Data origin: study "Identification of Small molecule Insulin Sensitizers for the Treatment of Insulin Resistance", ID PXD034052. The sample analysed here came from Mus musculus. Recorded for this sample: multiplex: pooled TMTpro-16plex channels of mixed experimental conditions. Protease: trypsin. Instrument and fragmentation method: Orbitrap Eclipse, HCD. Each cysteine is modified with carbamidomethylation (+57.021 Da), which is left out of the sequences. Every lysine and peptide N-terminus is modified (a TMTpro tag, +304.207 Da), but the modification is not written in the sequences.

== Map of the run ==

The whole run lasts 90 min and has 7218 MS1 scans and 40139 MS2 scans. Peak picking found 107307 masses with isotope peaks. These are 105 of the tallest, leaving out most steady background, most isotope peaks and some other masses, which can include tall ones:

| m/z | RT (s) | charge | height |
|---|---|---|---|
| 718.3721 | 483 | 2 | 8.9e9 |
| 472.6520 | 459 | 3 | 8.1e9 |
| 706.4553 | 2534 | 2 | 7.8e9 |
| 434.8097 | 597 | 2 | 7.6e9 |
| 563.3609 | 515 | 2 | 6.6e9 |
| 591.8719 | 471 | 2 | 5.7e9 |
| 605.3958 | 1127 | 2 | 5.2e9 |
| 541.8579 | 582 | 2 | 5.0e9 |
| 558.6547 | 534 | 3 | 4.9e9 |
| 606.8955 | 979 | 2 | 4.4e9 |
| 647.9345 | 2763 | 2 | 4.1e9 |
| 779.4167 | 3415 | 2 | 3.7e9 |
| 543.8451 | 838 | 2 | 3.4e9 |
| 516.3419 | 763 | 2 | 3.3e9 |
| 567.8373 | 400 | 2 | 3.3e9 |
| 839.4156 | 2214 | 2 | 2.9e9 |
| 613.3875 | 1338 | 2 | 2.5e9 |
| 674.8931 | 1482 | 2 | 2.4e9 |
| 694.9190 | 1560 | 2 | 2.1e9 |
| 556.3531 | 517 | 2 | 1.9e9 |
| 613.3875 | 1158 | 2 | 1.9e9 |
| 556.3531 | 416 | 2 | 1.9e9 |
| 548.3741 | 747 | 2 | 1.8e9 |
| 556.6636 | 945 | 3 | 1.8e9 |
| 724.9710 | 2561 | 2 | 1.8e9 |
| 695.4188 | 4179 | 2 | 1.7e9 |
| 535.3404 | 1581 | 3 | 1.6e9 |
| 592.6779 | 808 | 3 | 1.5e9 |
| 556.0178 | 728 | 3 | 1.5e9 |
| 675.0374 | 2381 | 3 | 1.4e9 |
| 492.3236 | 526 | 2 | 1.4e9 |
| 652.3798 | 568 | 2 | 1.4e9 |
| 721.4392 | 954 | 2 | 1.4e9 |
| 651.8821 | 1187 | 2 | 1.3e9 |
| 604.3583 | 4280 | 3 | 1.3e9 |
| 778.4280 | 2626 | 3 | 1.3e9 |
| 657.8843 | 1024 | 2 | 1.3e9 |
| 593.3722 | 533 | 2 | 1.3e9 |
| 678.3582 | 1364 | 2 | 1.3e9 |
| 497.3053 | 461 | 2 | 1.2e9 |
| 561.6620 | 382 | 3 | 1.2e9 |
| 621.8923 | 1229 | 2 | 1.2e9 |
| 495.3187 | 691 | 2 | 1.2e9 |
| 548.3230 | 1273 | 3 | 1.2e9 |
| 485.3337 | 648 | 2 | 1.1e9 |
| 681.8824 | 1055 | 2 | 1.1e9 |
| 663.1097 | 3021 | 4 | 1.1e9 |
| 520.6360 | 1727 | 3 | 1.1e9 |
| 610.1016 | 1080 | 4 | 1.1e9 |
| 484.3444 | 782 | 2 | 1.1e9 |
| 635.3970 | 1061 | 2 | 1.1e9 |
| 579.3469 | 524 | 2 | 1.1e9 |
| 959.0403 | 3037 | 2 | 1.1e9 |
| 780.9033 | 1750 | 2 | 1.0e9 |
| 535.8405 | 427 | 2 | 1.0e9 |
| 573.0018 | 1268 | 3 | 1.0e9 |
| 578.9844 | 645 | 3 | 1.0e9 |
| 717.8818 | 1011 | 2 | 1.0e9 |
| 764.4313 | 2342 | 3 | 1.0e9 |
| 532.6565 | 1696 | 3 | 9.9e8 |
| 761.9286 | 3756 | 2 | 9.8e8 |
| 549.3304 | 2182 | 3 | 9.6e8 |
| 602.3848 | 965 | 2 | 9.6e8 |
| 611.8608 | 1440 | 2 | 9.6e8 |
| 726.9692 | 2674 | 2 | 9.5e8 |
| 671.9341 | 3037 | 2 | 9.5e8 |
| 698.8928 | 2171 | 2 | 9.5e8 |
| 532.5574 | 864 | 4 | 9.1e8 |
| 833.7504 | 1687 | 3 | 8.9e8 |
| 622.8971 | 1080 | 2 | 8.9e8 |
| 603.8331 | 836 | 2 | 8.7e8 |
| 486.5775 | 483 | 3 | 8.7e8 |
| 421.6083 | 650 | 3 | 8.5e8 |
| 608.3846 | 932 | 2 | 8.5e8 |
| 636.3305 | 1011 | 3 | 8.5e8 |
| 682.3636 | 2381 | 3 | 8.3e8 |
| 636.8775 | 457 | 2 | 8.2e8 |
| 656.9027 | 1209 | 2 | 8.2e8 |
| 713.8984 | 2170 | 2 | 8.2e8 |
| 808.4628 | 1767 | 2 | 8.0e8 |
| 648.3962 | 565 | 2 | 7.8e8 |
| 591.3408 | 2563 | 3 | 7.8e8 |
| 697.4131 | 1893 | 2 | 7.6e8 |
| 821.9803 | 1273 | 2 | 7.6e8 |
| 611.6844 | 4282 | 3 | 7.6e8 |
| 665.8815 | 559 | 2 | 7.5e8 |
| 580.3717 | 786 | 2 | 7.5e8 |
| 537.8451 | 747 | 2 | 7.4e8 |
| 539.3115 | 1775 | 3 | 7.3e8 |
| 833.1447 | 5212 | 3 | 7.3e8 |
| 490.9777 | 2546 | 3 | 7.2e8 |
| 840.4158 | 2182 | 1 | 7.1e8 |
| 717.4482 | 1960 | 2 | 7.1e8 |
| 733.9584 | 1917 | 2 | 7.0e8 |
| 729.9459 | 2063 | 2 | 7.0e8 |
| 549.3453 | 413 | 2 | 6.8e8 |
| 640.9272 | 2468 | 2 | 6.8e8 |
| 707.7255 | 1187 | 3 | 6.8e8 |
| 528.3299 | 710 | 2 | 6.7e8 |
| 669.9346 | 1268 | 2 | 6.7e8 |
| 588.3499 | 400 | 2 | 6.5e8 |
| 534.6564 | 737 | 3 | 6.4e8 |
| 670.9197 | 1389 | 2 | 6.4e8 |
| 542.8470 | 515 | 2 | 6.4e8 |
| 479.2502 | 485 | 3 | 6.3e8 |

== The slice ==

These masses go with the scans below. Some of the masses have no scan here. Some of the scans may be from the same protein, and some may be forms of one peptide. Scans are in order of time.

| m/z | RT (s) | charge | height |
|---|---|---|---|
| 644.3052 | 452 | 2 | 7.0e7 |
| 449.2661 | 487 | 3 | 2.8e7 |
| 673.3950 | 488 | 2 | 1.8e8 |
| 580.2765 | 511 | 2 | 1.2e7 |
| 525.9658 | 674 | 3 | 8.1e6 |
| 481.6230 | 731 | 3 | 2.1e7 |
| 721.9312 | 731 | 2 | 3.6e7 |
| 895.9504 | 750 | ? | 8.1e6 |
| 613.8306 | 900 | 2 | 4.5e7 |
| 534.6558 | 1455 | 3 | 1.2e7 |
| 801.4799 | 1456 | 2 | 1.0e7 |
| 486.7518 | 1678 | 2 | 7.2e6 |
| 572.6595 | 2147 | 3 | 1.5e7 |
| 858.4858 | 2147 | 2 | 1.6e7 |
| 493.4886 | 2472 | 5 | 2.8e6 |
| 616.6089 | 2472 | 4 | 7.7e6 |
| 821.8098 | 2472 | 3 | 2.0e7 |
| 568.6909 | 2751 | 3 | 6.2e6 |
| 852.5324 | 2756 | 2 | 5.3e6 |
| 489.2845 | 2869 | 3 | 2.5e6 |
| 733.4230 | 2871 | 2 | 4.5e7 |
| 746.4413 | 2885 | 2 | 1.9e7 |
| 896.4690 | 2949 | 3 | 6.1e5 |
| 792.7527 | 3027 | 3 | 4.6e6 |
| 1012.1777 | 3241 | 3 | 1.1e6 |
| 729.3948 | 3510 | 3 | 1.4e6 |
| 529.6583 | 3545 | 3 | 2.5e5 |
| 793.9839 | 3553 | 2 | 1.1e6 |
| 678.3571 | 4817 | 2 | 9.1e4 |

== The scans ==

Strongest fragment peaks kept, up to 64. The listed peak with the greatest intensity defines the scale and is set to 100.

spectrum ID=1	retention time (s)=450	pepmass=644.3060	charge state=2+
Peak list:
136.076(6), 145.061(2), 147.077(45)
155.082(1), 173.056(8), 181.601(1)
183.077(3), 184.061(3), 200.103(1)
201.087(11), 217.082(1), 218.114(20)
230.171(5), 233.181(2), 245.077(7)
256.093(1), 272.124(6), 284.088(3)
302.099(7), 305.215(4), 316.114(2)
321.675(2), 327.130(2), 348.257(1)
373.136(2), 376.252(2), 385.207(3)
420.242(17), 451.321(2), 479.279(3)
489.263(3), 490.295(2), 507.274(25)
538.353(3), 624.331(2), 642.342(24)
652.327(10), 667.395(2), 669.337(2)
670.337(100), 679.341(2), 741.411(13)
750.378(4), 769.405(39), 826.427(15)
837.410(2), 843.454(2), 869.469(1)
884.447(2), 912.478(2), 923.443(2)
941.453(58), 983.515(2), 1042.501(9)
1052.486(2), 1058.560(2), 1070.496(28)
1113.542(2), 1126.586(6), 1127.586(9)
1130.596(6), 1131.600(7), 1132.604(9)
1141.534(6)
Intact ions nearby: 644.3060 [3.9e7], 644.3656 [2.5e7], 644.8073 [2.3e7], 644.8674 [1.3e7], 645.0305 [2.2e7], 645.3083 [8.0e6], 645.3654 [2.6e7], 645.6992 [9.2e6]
First choice: DSYVGDEAQ
Confidence: confident, 99%
What each peak is: 136.076 imm(Y), 145.061 internal-GD-CO, 147.077 y1, 173.056 internal-GD, 200.103 y2-H2O, 201.087 y2-NH3, 217.082 internal-DE-CO, 218.114 y2, 245.077 internal-DE, 272.124 internal-VGD, 284.088 internal-GDE-H2O, 302.099 internal-GDE, 305.215 cleaved tag, 316.114 internal-DEA, 373.136 internal-GDEA, 420.242 b1, 479.279 a2, 489.263 b2-H2O, 507.274 b2, 642.342 a3, 652.327 b3-H2O, 670.337 b3, 741.411 a4, 769.405 b4, 826.427 b5, 923.443 b6-H2O, 941.453 b6, 1042.501 a7, 1052.486 b7-H2O, 1070.496 b7, 1113.542 a8, 1141.534 b8

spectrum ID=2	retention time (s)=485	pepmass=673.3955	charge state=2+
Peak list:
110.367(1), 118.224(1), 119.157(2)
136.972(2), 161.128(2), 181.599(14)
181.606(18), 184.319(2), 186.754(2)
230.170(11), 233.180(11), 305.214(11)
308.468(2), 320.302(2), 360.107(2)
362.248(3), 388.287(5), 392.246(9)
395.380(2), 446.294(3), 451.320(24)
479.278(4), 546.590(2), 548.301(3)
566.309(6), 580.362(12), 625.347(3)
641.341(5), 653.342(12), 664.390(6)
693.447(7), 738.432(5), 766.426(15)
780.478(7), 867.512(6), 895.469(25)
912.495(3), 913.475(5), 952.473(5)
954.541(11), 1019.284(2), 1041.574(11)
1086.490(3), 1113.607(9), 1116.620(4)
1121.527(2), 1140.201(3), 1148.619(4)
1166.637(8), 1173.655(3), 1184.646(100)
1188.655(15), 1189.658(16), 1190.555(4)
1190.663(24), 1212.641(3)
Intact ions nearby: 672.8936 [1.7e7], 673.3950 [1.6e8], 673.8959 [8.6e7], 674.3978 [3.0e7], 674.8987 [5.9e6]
First choice: SSSSLEK
Confidence: confident, 99%
What each peak is: 305.214 cleaved tag, 392.246 b1, 451.320 y1, 479.278 b2, 548.301 b3-H2O, 566.309 b3, 580.362 y2, 625.347 a4, 653.342 b4, 664.390 parent-H2O^2, 693.447 y3, 738.432 a5, 766.426 b5, 780.478 y4, 867.512 y5, 895.469 b6, 954.541 y6

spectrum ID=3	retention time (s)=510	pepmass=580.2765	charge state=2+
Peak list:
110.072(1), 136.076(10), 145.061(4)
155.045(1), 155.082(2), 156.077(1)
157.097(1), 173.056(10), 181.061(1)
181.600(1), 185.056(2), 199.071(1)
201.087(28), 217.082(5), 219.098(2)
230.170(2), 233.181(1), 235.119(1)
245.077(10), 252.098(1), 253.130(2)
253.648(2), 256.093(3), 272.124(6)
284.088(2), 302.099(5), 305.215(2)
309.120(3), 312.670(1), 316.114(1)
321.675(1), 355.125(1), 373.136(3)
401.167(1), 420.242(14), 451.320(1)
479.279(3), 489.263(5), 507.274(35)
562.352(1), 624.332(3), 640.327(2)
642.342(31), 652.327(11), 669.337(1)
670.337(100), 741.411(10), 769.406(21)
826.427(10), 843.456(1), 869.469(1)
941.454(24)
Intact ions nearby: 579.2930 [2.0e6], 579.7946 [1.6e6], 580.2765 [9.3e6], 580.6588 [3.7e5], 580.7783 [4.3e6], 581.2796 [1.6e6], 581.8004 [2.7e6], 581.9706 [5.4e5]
Compared with scan 1, this peptide measures about 128.06 Da lighter. Shared peaks include scan 1's b1, b2, b3, b4, b5 and b6.
First choice: DSYVGDEA
Confidence: confident, 99%
What each peak is: 136.076 imm(Y), 145.061 internal-GD-CO, 157.097 internal-VG, 173.056 internal-GD, 201.087 y2-H2O, 217.082 internal-DE-CO, 219.098 y2, 245.077 internal-DE, 272.124 internal-VGD, 284.088 internal-GDE-H2O, 302.099 internal-GDE, 305.215 cleaved tag, 316.114 y3-H2O, 373.136 y4-H2O, 401.167 internal-VGDE, 420.242 b1, 479.279 a2, 489.263 b2-H2O, 507.274 b2, 642.342 a3, 652.327 b3-H2O, 670.337 b3, 741.411 a4, 769.406 b4, 826.427 b5, 941.454 b6

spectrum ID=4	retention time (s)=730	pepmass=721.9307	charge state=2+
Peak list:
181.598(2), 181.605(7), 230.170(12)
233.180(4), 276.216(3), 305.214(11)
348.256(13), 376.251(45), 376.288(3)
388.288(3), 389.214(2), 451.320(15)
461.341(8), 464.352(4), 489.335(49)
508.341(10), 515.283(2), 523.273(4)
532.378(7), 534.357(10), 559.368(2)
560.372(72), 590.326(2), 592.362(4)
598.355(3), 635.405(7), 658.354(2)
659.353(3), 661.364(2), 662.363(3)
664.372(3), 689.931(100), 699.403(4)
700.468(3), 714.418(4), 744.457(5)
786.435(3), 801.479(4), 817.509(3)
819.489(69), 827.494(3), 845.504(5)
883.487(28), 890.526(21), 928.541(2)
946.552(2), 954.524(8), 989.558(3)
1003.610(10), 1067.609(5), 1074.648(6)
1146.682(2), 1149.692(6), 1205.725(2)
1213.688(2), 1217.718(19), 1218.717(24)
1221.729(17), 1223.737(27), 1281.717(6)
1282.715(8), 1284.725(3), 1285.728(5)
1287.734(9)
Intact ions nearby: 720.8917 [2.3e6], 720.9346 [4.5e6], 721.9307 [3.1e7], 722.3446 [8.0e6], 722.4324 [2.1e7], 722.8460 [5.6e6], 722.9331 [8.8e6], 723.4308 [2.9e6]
First choice: ALAPSTM(ox)K
Confidence: confident, 99%
What each peak is: 305.214 cleaved tag, 348.256 a1, 376.251 b1, 451.320 y1, 461.341 a2, 489.335 b2, 532.378 a3, 534.357 y2-CH4SO, 560.372 b3, 598.355 y2, 635.405 y3-CH4SO, 689.931 parent-CH4SO^2, 699.403 y3, 744.457 b5, 786.435 y4, 817.509 a6, 819.489 y5-CH4SO, 827.494 b6-H2O, 845.504 b6, 883.487 y5, 890.526 y6-CH4SO, 928.541 b7-CH4SO, 954.524 y6, 1003.610 y7-CH4SO, 1067.609 y7

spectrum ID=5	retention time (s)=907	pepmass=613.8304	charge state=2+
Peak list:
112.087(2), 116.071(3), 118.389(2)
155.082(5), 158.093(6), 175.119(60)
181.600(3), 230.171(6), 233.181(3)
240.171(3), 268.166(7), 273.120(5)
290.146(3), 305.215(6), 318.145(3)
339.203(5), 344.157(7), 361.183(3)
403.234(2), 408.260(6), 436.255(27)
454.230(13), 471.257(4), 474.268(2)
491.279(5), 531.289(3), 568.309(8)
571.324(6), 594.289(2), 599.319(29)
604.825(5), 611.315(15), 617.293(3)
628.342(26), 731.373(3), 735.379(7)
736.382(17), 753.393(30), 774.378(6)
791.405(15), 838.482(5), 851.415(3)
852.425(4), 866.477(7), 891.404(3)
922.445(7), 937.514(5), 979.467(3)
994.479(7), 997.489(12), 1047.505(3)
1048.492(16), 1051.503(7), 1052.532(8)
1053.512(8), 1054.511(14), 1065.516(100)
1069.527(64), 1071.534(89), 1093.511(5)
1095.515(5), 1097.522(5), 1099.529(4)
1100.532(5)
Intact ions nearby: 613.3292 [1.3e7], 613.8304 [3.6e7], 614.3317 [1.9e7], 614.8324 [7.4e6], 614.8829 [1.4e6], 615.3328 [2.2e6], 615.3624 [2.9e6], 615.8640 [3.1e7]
First choice: MYPGIADR
Confidence: possible, 50%
Close rivals: MYPGLADR (possible, 50%)
What each peak is under the best match: 112.087 imm(R-NH3), 158.093 y1-NH3, 175.119 y1, 268.166 internal-PGI, 273.120 y2-NH3, 290.146 y2, 305.215 cleaved tag, 318.145 internal-YPG, 339.203 internal-PGIA, 344.157 y3-NH3, 361.183 y3, 408.260 a1, 436.255 b1, 454.230 internal-PGIAD, 474.268 y4, 531.289 y5, 571.324 a2, 599.319 b2, 604.825 parent-H2O^2, 611.315 y6-NH3, 628.342 y6, 735.379 b4-H2O, 753.393 b4, 774.378 y7-NH3, 791.405 y7, 838.482 a5, 866.477 b5, 937.514 b6, 1052.532 b7

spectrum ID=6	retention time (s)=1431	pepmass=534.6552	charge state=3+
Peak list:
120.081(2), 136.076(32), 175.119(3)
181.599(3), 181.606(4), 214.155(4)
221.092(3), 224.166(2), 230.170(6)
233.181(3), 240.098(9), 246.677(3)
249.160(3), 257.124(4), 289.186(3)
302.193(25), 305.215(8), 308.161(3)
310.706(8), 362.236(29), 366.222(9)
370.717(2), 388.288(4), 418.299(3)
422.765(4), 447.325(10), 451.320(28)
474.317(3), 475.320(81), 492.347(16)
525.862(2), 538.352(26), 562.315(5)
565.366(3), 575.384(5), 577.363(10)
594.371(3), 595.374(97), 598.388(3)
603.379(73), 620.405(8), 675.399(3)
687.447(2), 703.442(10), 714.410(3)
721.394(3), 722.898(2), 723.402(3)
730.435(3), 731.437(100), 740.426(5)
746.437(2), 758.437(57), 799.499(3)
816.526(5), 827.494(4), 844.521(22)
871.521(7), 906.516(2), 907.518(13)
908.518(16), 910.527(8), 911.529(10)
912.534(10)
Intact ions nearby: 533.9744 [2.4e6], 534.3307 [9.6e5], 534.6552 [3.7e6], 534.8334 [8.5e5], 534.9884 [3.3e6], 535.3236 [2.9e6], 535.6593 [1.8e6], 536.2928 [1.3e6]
First choice: GIQQLYGSK
Confidence: confident, 99%
What each peak is: 136.076 imm(Y), 221.092 internal-YG, 257.124 internal-QQ, 289.186 y3-H2O^2, 305.215 cleaved tag, 362.236 b1, 370.717 y4-H2O^2, 447.325 a2, 451.320 y1, 475.320 b2, 538.352 y2, 575.384 a3, 577.363 y3-H2O, 595.374 y3, 603.379 b3, 703.442 a4, 714.410 b4-NH3, 731.437 b4, 740.426 y4-H2O, 758.437 y4, 816.526 a5, 827.494 b5-NH3, 844.521 b5, 871.521 y5

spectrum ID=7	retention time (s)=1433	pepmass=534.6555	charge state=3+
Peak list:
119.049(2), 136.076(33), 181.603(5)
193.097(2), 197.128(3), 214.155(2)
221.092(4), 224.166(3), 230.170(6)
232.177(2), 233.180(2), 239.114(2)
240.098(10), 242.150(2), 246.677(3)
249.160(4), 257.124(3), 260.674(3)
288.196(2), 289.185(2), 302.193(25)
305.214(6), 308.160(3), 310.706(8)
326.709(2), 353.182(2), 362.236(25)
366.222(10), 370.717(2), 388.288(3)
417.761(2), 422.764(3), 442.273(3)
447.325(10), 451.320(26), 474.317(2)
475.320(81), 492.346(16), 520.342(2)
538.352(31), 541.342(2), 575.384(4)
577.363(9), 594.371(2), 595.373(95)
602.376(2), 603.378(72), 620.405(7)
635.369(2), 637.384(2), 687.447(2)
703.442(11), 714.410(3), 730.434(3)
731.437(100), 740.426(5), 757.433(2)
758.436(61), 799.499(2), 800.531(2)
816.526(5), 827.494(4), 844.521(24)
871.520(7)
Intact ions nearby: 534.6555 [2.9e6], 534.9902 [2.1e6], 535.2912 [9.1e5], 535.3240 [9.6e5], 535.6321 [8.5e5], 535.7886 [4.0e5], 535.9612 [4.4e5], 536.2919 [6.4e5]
Same precursor as scan 6 and at about the same time. The peaks in common include that scan's b3, b4, b5, y1, y2, y3, y4 and y5.
First choice: GIQQLYGSK
Confidence: confident, 99%
What each peak is: 136.076 imm(Y), 193.097 internal-YG-CO, 214.155 internal-IQ-CO, 221.092 internal-YG, 242.150 internal-IQ, 257.124 internal-QQ, 260.674 y2-H2O^2, 289.185 y3-H2O^2, 305.214 cleaved tag, 362.236 b1, 370.717 y4-H2O^2, 447.325 a2, 451.320 y1, 475.320 b2, 520.342 y2-H2O, 538.352 y2, 575.384 a3, 577.363 y3-H2O, 595.373 y3, 603.378 b3, 703.442 a4, 714.410 b4-NH3, 731.437 b4, 740.426 y4-H2O, 758.436 y4, 816.526 a5, 827.494 b5-NH3, 844.521 b5, 871.520 y5

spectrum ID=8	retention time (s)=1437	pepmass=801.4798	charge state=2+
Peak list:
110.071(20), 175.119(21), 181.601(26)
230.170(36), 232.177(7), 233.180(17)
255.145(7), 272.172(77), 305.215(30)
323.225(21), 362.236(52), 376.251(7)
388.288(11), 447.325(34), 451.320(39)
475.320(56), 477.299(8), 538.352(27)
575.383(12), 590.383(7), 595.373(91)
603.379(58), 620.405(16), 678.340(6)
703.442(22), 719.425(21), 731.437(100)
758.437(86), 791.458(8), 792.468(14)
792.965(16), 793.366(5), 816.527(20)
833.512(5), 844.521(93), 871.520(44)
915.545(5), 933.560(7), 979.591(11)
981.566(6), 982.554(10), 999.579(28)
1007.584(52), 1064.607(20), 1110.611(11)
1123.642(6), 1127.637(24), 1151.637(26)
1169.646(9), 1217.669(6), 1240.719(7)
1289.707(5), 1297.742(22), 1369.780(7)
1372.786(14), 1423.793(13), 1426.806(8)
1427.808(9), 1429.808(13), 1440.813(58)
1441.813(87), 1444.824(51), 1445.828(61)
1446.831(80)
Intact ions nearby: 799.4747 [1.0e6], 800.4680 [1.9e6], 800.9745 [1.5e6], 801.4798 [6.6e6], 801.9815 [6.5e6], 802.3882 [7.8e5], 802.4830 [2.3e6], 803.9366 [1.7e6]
Same neutral mass as scan 7, at another charge and at about the same time. Recurring here: that scan's b3, b4, b5, y1, y2, y3, y4 and y5.
First choice: GIQQLYGSK
Confidence: confident, 99%
What each peak is: 305.215 cleaved tag, 362.236 b1, 447.325 a2, 451.320 y1, 475.320 b2, 538.352 y2, 575.383 a3, 595.373 y3, 603.379 b3, 703.442 a4, 731.437 b4, 758.437 y4, 792.468 parent-H2O^2, 792.965 parent-NH3^2, 816.527 a5, 844.521 b5, 871.520 y5, 979.591 a6, 981.566 y6-H2O, 982.554 y6-NH3, 999.579 y6, 1007.584 b6, 1064.607 b7, 1110.611 y7-NH3, 1123.642 a8, 1127.637 y7, 1151.637 b8, 1240.719 y8

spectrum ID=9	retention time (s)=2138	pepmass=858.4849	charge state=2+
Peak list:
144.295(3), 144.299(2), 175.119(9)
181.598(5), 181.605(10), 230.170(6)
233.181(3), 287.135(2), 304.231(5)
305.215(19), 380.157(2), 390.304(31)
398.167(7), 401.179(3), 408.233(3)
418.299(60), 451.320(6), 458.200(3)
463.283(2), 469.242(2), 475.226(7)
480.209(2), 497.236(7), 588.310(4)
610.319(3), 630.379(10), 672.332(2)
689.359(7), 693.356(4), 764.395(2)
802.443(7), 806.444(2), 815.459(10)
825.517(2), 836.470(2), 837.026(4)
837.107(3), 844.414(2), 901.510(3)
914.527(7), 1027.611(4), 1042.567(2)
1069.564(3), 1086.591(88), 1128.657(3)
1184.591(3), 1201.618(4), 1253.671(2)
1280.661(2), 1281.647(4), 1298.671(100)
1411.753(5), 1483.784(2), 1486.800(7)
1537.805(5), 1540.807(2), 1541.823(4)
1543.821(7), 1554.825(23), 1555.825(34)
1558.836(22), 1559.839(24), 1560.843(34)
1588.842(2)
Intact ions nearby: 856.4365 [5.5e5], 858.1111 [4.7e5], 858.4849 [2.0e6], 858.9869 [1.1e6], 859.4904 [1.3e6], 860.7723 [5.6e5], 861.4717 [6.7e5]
First choice: LPDGQVITIGNER
Confidence: confident, 99%
What each peak is: 175.119 y1, 287.135 y2-NH3, 305.215 cleaved tag, 390.304 a1, 398.167 internal-PDGQ, 401.179 y3-NH3, 418.299 b1, 458.200 y4-NH3, 475.226 y4, 497.236 internal-PDGQV, 588.310 y5, 610.319 internal-PDGQVI, 630.379 b3, 672.332 y6-NH3, 689.359 y6, 802.443 y7, 815.459 b5, 901.510 y8, 914.527 b6, 1027.611 b7, 1069.564 y10-NH3, 1086.591 y10, 1128.657 b8, 1184.591 y11-NH3, 1201.618 y11, 1280.661 y12-H2O, 1281.647 y12-NH3, 1298.671 y12

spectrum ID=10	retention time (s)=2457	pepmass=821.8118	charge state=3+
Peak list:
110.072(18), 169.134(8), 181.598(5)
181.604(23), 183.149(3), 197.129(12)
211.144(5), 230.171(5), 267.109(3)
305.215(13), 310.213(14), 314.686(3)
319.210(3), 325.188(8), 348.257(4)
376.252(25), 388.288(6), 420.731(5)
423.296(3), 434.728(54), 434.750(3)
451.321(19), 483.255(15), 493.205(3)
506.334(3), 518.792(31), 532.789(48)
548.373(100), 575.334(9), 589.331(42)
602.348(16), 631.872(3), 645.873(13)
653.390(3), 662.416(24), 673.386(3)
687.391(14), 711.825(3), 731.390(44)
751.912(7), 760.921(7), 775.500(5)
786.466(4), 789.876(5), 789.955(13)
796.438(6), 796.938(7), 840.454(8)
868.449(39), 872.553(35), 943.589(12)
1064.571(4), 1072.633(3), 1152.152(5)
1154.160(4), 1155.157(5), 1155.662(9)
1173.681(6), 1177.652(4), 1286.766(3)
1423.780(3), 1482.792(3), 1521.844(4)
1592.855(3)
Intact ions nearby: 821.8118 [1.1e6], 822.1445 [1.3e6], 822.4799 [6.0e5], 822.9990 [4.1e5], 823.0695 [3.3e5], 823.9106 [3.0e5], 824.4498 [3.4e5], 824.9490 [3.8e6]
First choice: APEEHPVLLTEAPLNPK
Confidence: confident, 99%
What each peak is: 110.072 imm(H), 169.134 internal-PV-CO, 183.149 internal-PL-CO, 197.129 internal-PV, 211.144 internal-PL, 267.109 internal-EH, 305.215 cleaved tag, 310.213 internal-PVL, 325.188 internal-PLN, 348.257 a1, 376.252 b1, 423.296 internal-PVLL, 434.728 b5^2, 451.321 y1, 483.255 b6^2, 493.205 internal-PEEH, 532.789 b7^2, 548.373 y2, 589.331 b8^2, 602.348 b3, 645.873 b9^2, 653.390 internal-PVLLTE, 662.416 y3, 687.391 b10-H2O^2, 731.390 b4, 751.912 b11-H2O^2, 760.921 b11^2, 775.500 y4, 796.438 b12^2, 796.938 b12^2 M+1, 840.454 a5, 868.449 b5, 872.553 y5, 943.589 y6, 1064.571 b7, 1072.633 y7, 1155.662 y8-H2O, 1173.681 y8, 1177.652 b8, 1286.766 y9

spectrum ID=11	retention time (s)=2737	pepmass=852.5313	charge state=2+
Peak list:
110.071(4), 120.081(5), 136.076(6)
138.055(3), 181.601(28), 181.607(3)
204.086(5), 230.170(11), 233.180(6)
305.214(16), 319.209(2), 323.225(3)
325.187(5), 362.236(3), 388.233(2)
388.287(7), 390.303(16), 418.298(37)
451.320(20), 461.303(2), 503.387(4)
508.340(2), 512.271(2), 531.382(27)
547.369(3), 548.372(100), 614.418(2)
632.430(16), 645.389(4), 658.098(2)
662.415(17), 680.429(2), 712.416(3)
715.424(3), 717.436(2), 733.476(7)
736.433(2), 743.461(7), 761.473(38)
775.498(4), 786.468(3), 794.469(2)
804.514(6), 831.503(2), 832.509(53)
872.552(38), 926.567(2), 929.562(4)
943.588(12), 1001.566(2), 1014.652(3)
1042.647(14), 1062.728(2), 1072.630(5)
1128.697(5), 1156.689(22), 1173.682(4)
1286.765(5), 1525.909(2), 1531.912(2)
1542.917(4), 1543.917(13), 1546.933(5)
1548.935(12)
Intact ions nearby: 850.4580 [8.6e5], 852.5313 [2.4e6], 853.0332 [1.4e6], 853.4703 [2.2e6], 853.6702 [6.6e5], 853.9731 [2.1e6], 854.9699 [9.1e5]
Compared with scan 10, this peptide measures about 759.37 Da lighter. The peaks in common include that scan's y2, y3, y4, y5, y6, y7, y8 and y9. Shifted by that mass: that scan's b8 to 418.298 (b1 here).
First choice: LLTEAPLNPK
Confidence: confident, 99%
What each peak is: 305.214 cleaved tag, 325.187 internal-PLN, 390.303 a1, 418.298 b1, 451.320 y1, 503.387 a2, 531.382 b2, 548.372 y2, 614.418 b3-H2O, 632.430 b3, 645.389 y3-NH3, 662.415 y3, 733.476 a4, 743.461 b4-H2O, 761.473 b4, 775.498 y4, 804.514 a5, 832.509 b5, 872.552 y5, 926.567 y6-NH3, 929.562 b6, 943.588 y6, 1014.652 a7, 1042.647 b7, 1072.630 y7, 1128.697 a8, 1156.689 b8, 1173.682 y8, 1286.765 y9

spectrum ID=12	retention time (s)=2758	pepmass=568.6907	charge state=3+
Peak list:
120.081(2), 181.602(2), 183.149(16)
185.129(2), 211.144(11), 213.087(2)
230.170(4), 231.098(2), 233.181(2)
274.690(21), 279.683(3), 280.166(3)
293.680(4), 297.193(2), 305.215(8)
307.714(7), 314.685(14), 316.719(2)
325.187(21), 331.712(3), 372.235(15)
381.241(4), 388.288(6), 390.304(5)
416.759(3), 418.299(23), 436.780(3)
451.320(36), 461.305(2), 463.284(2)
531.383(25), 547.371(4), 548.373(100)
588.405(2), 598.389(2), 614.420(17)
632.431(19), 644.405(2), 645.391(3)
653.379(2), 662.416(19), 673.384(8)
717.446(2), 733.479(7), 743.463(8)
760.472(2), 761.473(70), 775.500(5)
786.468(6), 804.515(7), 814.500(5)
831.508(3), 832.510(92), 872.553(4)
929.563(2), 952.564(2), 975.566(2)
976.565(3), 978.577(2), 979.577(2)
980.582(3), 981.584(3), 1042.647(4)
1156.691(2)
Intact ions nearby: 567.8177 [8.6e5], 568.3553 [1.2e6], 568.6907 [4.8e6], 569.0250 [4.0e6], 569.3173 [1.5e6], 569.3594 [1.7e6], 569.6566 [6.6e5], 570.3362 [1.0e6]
The same neutral mass as scan 11, in a different charge state and at about the same time. Shared peaks include scan 11's b6, b7, b8, y1, y2, y3, y4 and y5.
First choice: LLTEAPLNPK
Confidence: confident, 99%
What each peak is: 183.149 internal-PL-CO, 211.144 internal-PL, 213.087 internal-TE-H2O, 231.098 internal-TE, 274.690 y2^2, 305.215 cleaved tag, 325.187 internal-PLN, 331.712 y3^2, 390.304 a1, 418.299 b1, 436.780 y5^2, 451.320 y1, 531.383 b2, 548.373 y2, 614.420 b3-H2O, 632.431 b3, 644.405 y3-H2O, 645.391 y3-NH3, 662.416 y3, 733.479 a4, 743.463 b4-H2O, 761.473 b4, 775.500 y4, 804.515 a5, 814.500 b5-H2O, 832.510 b5, 872.553 y5, 929.563 b6, 1042.647 b7, 1156.691 b8

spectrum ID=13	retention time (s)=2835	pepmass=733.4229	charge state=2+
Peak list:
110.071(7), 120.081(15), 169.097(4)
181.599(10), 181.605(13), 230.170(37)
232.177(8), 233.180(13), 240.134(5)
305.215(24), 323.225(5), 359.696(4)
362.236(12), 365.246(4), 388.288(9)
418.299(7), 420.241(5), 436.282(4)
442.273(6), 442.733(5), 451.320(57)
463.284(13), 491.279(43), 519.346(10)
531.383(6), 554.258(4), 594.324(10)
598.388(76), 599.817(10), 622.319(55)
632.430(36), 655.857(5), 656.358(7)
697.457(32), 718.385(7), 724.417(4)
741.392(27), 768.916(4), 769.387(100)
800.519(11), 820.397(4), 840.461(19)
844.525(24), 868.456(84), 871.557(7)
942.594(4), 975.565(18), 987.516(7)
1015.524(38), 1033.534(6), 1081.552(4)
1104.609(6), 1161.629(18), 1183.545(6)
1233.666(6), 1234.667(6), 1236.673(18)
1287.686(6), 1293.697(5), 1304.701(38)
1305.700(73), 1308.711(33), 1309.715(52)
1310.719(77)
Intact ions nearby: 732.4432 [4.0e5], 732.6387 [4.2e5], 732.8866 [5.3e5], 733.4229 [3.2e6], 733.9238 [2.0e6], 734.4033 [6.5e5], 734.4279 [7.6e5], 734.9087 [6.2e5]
First choice: GEMFVFK
Confidence: confident, 99%
What each peak is: 120.081 imm(F), 305.215 cleaved tag, 362.236 b1, 451.320 y1, 463.284 a2, 491.279 b2, 594.324 a3, 598.388 y2, 622.319 b3, 697.457 y3, 724.417 parent-H2O^2, 741.392 a4, 769.387 b4, 840.461 a5, 844.525 y4, 868.456 b5, 975.565 y5, 1015.524 b6, 1104.609 y6

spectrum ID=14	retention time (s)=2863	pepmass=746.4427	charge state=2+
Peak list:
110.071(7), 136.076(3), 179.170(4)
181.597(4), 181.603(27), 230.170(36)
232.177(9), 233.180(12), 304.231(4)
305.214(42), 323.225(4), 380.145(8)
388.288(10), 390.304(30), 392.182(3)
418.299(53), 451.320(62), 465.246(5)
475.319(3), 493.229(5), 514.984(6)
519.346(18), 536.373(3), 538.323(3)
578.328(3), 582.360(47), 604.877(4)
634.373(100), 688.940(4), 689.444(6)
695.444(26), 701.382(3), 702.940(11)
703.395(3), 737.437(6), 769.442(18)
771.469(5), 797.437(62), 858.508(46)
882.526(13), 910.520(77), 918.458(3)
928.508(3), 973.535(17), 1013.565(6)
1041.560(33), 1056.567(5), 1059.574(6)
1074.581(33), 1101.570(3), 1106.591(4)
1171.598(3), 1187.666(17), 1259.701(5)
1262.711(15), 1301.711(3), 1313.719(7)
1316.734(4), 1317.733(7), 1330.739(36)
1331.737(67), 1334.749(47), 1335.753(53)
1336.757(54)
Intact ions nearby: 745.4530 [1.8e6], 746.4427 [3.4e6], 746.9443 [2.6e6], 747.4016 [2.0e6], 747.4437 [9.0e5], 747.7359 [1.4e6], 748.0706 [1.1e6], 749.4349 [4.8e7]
First choice: LTDYLMK
Confidence: confident, 99%
What each peak is: 136.076 imm(Y), 305.214 cleaved tag, 380.145 internal-TDY, 390.304 a1, 392.182 internal-DYL, 418.299 b1, 451.320 y1, 493.229 internal-TDYL, 519.346 b2, 582.360 y2, 634.373 b3, 695.444 y3, 737.437 parent-H2O^2, 769.442 a4, 797.437 b4, 858.508 y4, 882.526 a5, 910.520 b5, 973.535 y5, 1013.565 a6, 1041.560 b6, 1056.567 y6-H2O, 1074.581 y6

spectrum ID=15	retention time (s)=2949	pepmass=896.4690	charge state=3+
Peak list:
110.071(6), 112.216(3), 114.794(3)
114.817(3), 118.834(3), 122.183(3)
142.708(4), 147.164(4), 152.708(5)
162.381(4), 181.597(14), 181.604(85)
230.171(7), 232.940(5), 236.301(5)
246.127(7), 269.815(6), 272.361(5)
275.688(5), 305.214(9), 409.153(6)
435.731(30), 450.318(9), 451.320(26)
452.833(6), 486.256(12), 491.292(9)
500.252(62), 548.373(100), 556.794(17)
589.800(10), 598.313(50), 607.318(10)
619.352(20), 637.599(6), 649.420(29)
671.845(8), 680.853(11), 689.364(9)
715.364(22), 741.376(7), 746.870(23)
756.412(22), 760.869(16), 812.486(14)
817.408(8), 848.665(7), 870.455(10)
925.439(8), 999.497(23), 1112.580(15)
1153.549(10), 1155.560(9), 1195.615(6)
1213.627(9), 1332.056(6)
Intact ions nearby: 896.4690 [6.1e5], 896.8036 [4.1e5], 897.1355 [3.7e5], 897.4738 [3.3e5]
First choice: WQHNEITFCIQNYTPK
Confidence: confident, 99%
What each peak is: 110.071 imm(H), 305.214 cleaved tag, 409.153 internal-TFC, 435.731 b4^2, 451.320 y1, 491.292 b1, 500.252 b5^2, 548.373 y2, 556.794 b6^2, 598.313 b7-H2O^2, 607.318 b7^2, 619.352 b2, 649.420 y3, 671.845 b8-H2O^2, 680.853 b8^2, 756.412 b3, 760.869 b9^2, 812.486 y4, 817.408 b10^2, 870.455 b4, 999.497 b5, 1112.580 b6, 1195.615 b7-H2O, 1213.627 b7

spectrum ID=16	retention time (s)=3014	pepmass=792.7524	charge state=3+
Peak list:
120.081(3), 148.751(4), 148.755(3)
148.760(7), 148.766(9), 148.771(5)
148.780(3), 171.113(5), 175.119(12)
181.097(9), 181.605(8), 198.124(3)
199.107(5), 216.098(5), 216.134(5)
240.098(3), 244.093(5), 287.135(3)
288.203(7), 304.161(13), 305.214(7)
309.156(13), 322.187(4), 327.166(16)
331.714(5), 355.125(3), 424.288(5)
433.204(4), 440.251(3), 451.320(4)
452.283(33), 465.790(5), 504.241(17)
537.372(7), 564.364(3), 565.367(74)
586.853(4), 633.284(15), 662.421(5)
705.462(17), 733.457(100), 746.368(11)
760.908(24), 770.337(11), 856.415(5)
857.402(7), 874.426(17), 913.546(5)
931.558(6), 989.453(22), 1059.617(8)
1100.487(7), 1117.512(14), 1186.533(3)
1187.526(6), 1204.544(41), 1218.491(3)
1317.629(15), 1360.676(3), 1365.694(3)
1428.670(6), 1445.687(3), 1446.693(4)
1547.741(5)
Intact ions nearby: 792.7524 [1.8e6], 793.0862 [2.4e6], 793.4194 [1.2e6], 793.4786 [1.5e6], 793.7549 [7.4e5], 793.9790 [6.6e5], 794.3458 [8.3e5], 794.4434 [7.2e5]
First choice: FLPAPTQLSQDQLEAEER
Confidence: confident, 99%
What each peak is: 120.081 imm(F), 171.113 internal-PT-CO, 175.119 y1, 181.097 internal-PT-H2O, 199.107 internal-PT, 216.098 internal-SQ, 244.093 internal-QD, 287.135 y2-NH3, 304.161 y2, 305.214 cleaved tag, 309.156 internal-PTQ-H2O, 327.166 internal-PTQ, 424.288 a1, 433.204 y3, 440.251 internal-PTQL, 452.283 b1, 504.241 y4, 537.372 a2, 565.367 b2, 633.284 y5, 662.421 b3, 705.462 a4, 733.457 b4, 746.368 y6, 856.415 y7-H2O, 857.402 y7-NH3, 874.426 y7, 913.546 b6-H2O, 931.558 b6, 989.453 y8, 1059.617 b7, 1100.487 y9-NH3, 1117.512 y9, 1186.533 y10-H2O, 1187.526 y10-NH3, 1204.544 y10, 1317.629 y11, 1428.670 y12-NH3, 1445.687 y12, 1446.693 y12 M+1

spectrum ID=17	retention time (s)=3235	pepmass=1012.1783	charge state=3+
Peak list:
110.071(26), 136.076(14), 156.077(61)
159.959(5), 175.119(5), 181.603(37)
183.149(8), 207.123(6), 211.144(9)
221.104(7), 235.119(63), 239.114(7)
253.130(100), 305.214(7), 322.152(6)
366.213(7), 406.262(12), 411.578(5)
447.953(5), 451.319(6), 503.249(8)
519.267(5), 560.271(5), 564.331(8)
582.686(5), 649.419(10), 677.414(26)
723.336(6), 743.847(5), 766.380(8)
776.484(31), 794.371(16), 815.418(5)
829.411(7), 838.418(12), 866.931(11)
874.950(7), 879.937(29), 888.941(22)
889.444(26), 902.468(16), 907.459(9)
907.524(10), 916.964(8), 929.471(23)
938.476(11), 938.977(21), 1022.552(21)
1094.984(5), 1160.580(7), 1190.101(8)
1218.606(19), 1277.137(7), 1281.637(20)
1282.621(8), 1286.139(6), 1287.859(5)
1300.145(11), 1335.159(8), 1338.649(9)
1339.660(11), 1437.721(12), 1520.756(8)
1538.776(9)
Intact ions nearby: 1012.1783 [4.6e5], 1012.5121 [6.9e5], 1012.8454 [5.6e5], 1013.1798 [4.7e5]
First choice: TTGIVMDSGDGVTHTVPIYEGYALPH
Confidence: confident, 99%
What each peak is: 110.071 imm(H), 136.076 imm(Y), 156.077 y1, 183.149 internal-PI-CO, 211.144 internal-PI, 221.104 internal-TH-H2O, 235.119 y2-H2O, 239.114 internal-TH, 253.130 y2, 305.214 cleaved tag, 366.213 y3, 406.262 b1, 503.249 internal-PIYE, 560.271 internal-PIYEG, 564.331 b3, 649.419 a4, 677.414 b4, 723.336 internal-PIYEGY, 776.484 b5, 829.411 b14-H2O^2, 838.418 b14^2, 879.937 b15-H2O^2, 888.941 b15^2, 889.444 b15^2 M+1, 907.524 b6, 929.471 b16-H2O^2, 938.476 b16^2, 938.977 b16^2 M+1, 1022.552 b7, 1281.637 b10, 1335.159 b23^2, 1338.649 b11, 1339.660 b11 M+1, 1437.721 b12, 1520.756 b13-H2O, 1538.776 b13

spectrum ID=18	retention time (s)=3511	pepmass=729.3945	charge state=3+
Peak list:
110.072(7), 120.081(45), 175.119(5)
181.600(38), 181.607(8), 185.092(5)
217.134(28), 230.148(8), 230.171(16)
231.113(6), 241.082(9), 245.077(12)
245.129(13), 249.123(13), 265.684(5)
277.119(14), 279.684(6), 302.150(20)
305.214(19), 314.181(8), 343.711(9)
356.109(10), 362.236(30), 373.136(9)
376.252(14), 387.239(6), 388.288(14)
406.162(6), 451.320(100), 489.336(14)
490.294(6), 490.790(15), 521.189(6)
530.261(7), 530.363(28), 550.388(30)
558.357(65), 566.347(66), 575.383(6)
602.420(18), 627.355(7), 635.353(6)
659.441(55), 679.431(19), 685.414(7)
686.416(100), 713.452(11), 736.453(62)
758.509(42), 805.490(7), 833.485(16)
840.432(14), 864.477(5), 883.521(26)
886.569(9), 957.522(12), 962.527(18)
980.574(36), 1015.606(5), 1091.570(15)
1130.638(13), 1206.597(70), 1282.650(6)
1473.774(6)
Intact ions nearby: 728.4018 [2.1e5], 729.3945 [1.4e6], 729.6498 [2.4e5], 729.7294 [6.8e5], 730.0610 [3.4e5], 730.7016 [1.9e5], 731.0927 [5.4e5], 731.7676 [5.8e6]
First choice: GPVQFEEDPFGLDK
Confidence: confident, 99%
What each peak is: 120.081 imm(F), 217.134 internal-PF-CO, 245.077 internal-ED, 245.129 internal-PF, 249.123 internal-FE-CO, 277.119 internal-FE, 302.150 internal-PFG, 305.214 cleaved tag, 362.236 b1, 406.162 internal-FEE, 451.320 y1, 490.790 y6^2, 521.189 internal-FEED, 530.261 internal-PFGLD, 530.363 a3, 558.357 b3, 566.347 y2, 679.431 y3, 686.416 b4, 736.453 y4, 805.490 a5, 833.485 b5, 883.521 y5, 962.527 b6, 980.574 y6, 1091.570 b7, 1206.597 b8

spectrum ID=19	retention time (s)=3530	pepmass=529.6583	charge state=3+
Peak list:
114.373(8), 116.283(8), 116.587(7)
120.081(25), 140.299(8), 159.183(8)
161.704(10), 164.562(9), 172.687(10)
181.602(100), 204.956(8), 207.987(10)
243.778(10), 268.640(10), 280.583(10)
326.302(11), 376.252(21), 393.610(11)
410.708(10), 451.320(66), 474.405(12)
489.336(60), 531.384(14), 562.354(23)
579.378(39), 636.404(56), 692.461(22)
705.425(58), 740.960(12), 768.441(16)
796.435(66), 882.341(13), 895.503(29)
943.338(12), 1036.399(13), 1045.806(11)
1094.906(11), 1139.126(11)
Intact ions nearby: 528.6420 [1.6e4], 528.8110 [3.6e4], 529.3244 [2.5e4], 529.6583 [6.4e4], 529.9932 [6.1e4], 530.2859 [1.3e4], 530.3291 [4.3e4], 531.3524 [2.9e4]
First choice: ALFCVLQK
Confidence: confident, 99%
What each peak is: 120.081 imm(F), 376.252 b1, 451.320 y1, 489.336 b2, 562.354 y2-NH3, 579.378 y2, 636.404 b3, 692.461 y3, 768.441 a4, 796.435 b4, 895.503 b5

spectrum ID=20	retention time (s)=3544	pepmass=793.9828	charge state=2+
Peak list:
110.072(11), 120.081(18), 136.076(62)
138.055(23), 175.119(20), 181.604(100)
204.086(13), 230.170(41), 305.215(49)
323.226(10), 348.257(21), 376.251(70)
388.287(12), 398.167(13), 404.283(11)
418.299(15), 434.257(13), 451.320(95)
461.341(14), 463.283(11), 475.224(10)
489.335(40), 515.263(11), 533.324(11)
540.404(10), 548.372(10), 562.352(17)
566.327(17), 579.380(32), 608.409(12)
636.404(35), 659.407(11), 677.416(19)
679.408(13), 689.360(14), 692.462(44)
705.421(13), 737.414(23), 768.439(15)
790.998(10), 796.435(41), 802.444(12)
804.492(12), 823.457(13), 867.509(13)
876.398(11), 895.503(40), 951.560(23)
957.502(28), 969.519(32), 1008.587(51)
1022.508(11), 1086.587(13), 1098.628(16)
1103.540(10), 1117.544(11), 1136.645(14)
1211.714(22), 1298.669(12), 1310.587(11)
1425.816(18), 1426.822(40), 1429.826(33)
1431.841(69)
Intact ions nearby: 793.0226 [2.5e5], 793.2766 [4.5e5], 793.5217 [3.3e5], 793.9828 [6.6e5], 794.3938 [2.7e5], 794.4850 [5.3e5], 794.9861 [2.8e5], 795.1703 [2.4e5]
The same neutral mass as scan 19, at another charge and at about the same time. Shared peaks include scan 19's b1, b2, b3, b4, b5, y1, y2 and y3.
First choice: ALFCVLQK
Confidence: confident, 99%
What each peak is: 120.081 imm(F), 305.215 cleaved tag, 348.257 a1, 376.251 b1, 451.320 y1, 461.341 a2, 489.335 b2, 562.352 y2-NH3, 579.380 y2, 608.409 a3, 636.404 b3, 692.462 y3, 768.439 a4, 796.435 b4, 867.509 a5, 895.503 b5, 951.560 y5, 1008.587 b6, 1098.628 y6, 1136.645 b7, 1211.714 y7

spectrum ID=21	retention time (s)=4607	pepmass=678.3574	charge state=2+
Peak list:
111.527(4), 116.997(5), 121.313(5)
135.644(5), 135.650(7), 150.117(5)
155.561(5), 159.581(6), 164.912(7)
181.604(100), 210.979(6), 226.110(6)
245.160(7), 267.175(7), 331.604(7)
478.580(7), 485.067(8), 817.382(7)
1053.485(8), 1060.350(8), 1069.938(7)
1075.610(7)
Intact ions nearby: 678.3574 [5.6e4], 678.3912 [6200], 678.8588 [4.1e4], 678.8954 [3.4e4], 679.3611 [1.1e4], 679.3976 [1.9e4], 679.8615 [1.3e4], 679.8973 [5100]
First choice: none found

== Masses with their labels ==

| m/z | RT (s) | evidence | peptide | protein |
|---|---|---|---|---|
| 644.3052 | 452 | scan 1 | DSYVGDEAQ | Actg1 (or a close relative) |
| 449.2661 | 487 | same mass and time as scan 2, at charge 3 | SSSSLEK | Actg1 (or a close relative) |
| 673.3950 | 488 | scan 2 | SSSSLEK | Actg1 (or a close relative) |
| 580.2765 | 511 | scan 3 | DSYVGDEA | Actg1 (or a close relative) |
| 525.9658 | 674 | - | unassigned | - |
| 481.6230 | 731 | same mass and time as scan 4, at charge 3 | ALAPSTM(ox)K | Actg1 (or a close relative) |
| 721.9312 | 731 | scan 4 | ALAPSTM(ox)K | Actg1 (or a close relative) |
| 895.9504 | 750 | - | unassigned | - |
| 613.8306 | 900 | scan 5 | MYPGIADR (I or L uncertain) | Actg1 (or a close relative) |
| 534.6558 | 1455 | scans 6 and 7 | GIQQLYGSK | Mmp14 |
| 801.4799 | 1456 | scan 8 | GIQQLYGSK | Mmp14 |
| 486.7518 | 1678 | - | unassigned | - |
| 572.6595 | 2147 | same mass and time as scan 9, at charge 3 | LPDGQVITIGNER | Actg1 (or a close relative) |
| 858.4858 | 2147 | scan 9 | LPDGQVITIGNER | Actg1 (or a close relative) |
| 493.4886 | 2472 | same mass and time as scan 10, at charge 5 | APEEHPVLLTEAPLNPK | Actg1 (or a close relative) |
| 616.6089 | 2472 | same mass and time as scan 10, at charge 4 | APEEHPVLLTEAPLNPK | Actg1 (or a close relative) |
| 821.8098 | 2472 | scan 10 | APEEHPVLLTEAPLNPK | Actg1 (or a close relative) |
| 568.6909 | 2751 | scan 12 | LLTEAPLNPK | Actg1 (or a close relative) |
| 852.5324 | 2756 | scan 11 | LLTEAPLNPK | Actg1 (or a close relative) |
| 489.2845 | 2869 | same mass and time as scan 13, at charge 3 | GEMFVFK | Mmp14 (or a close relative) |
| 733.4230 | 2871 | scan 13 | GEMFVFK | Mmp14 (or a close relative) |
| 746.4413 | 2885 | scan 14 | LTDYLMK | Actg1 (or a close relative) |
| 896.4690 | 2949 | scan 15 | WQHNEITFCIQNYTPK | Mmp14 |
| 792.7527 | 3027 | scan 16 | FLPAPTQLSQDQLEAEER | Snw1 |
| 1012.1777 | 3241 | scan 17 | TTGIVMDSGDGVTHTVPIYEGYALPH | Actg1 (or a close relative) |
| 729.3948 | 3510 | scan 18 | GPVQFEEDPFGLDK | Snw1 |
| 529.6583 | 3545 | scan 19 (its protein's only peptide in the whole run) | ALFCVLQK | Gsdme (rests on one peptide) |
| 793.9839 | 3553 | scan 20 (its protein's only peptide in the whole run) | ALFCVLQK | Gsdme (rests on one peptide) |
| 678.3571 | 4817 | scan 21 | unassigned | - |

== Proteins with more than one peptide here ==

- Scans 1, 2, 3, 4, 5, 9, 10, 11, 12, 14 and 17: 10 peptides of Actin, cytoplasmic 2 (Actg1, P63260). These scans cover residues 51-59, 97-113, 148-173, 185-191, 232-238, 242-254, 305-312 and 319-326 of its 375 residues. Each could also come from a close relative.
- Scans 6, 7, 8, 13 and 15: 3 peptides of Matrix metalloproteinase-14 (Mmp14, P53690). These scans cover residues 119-134, 278-286 and 331-337 of its 582 residues. 1 of the peptides could also come from a close relative.
- Scans 16 and 18: 2 peptides of SNW domain-containing protein 1 (Snw1, Q9CSN1). These scans cover residues 6-23 and 490-503 of its 536 residues.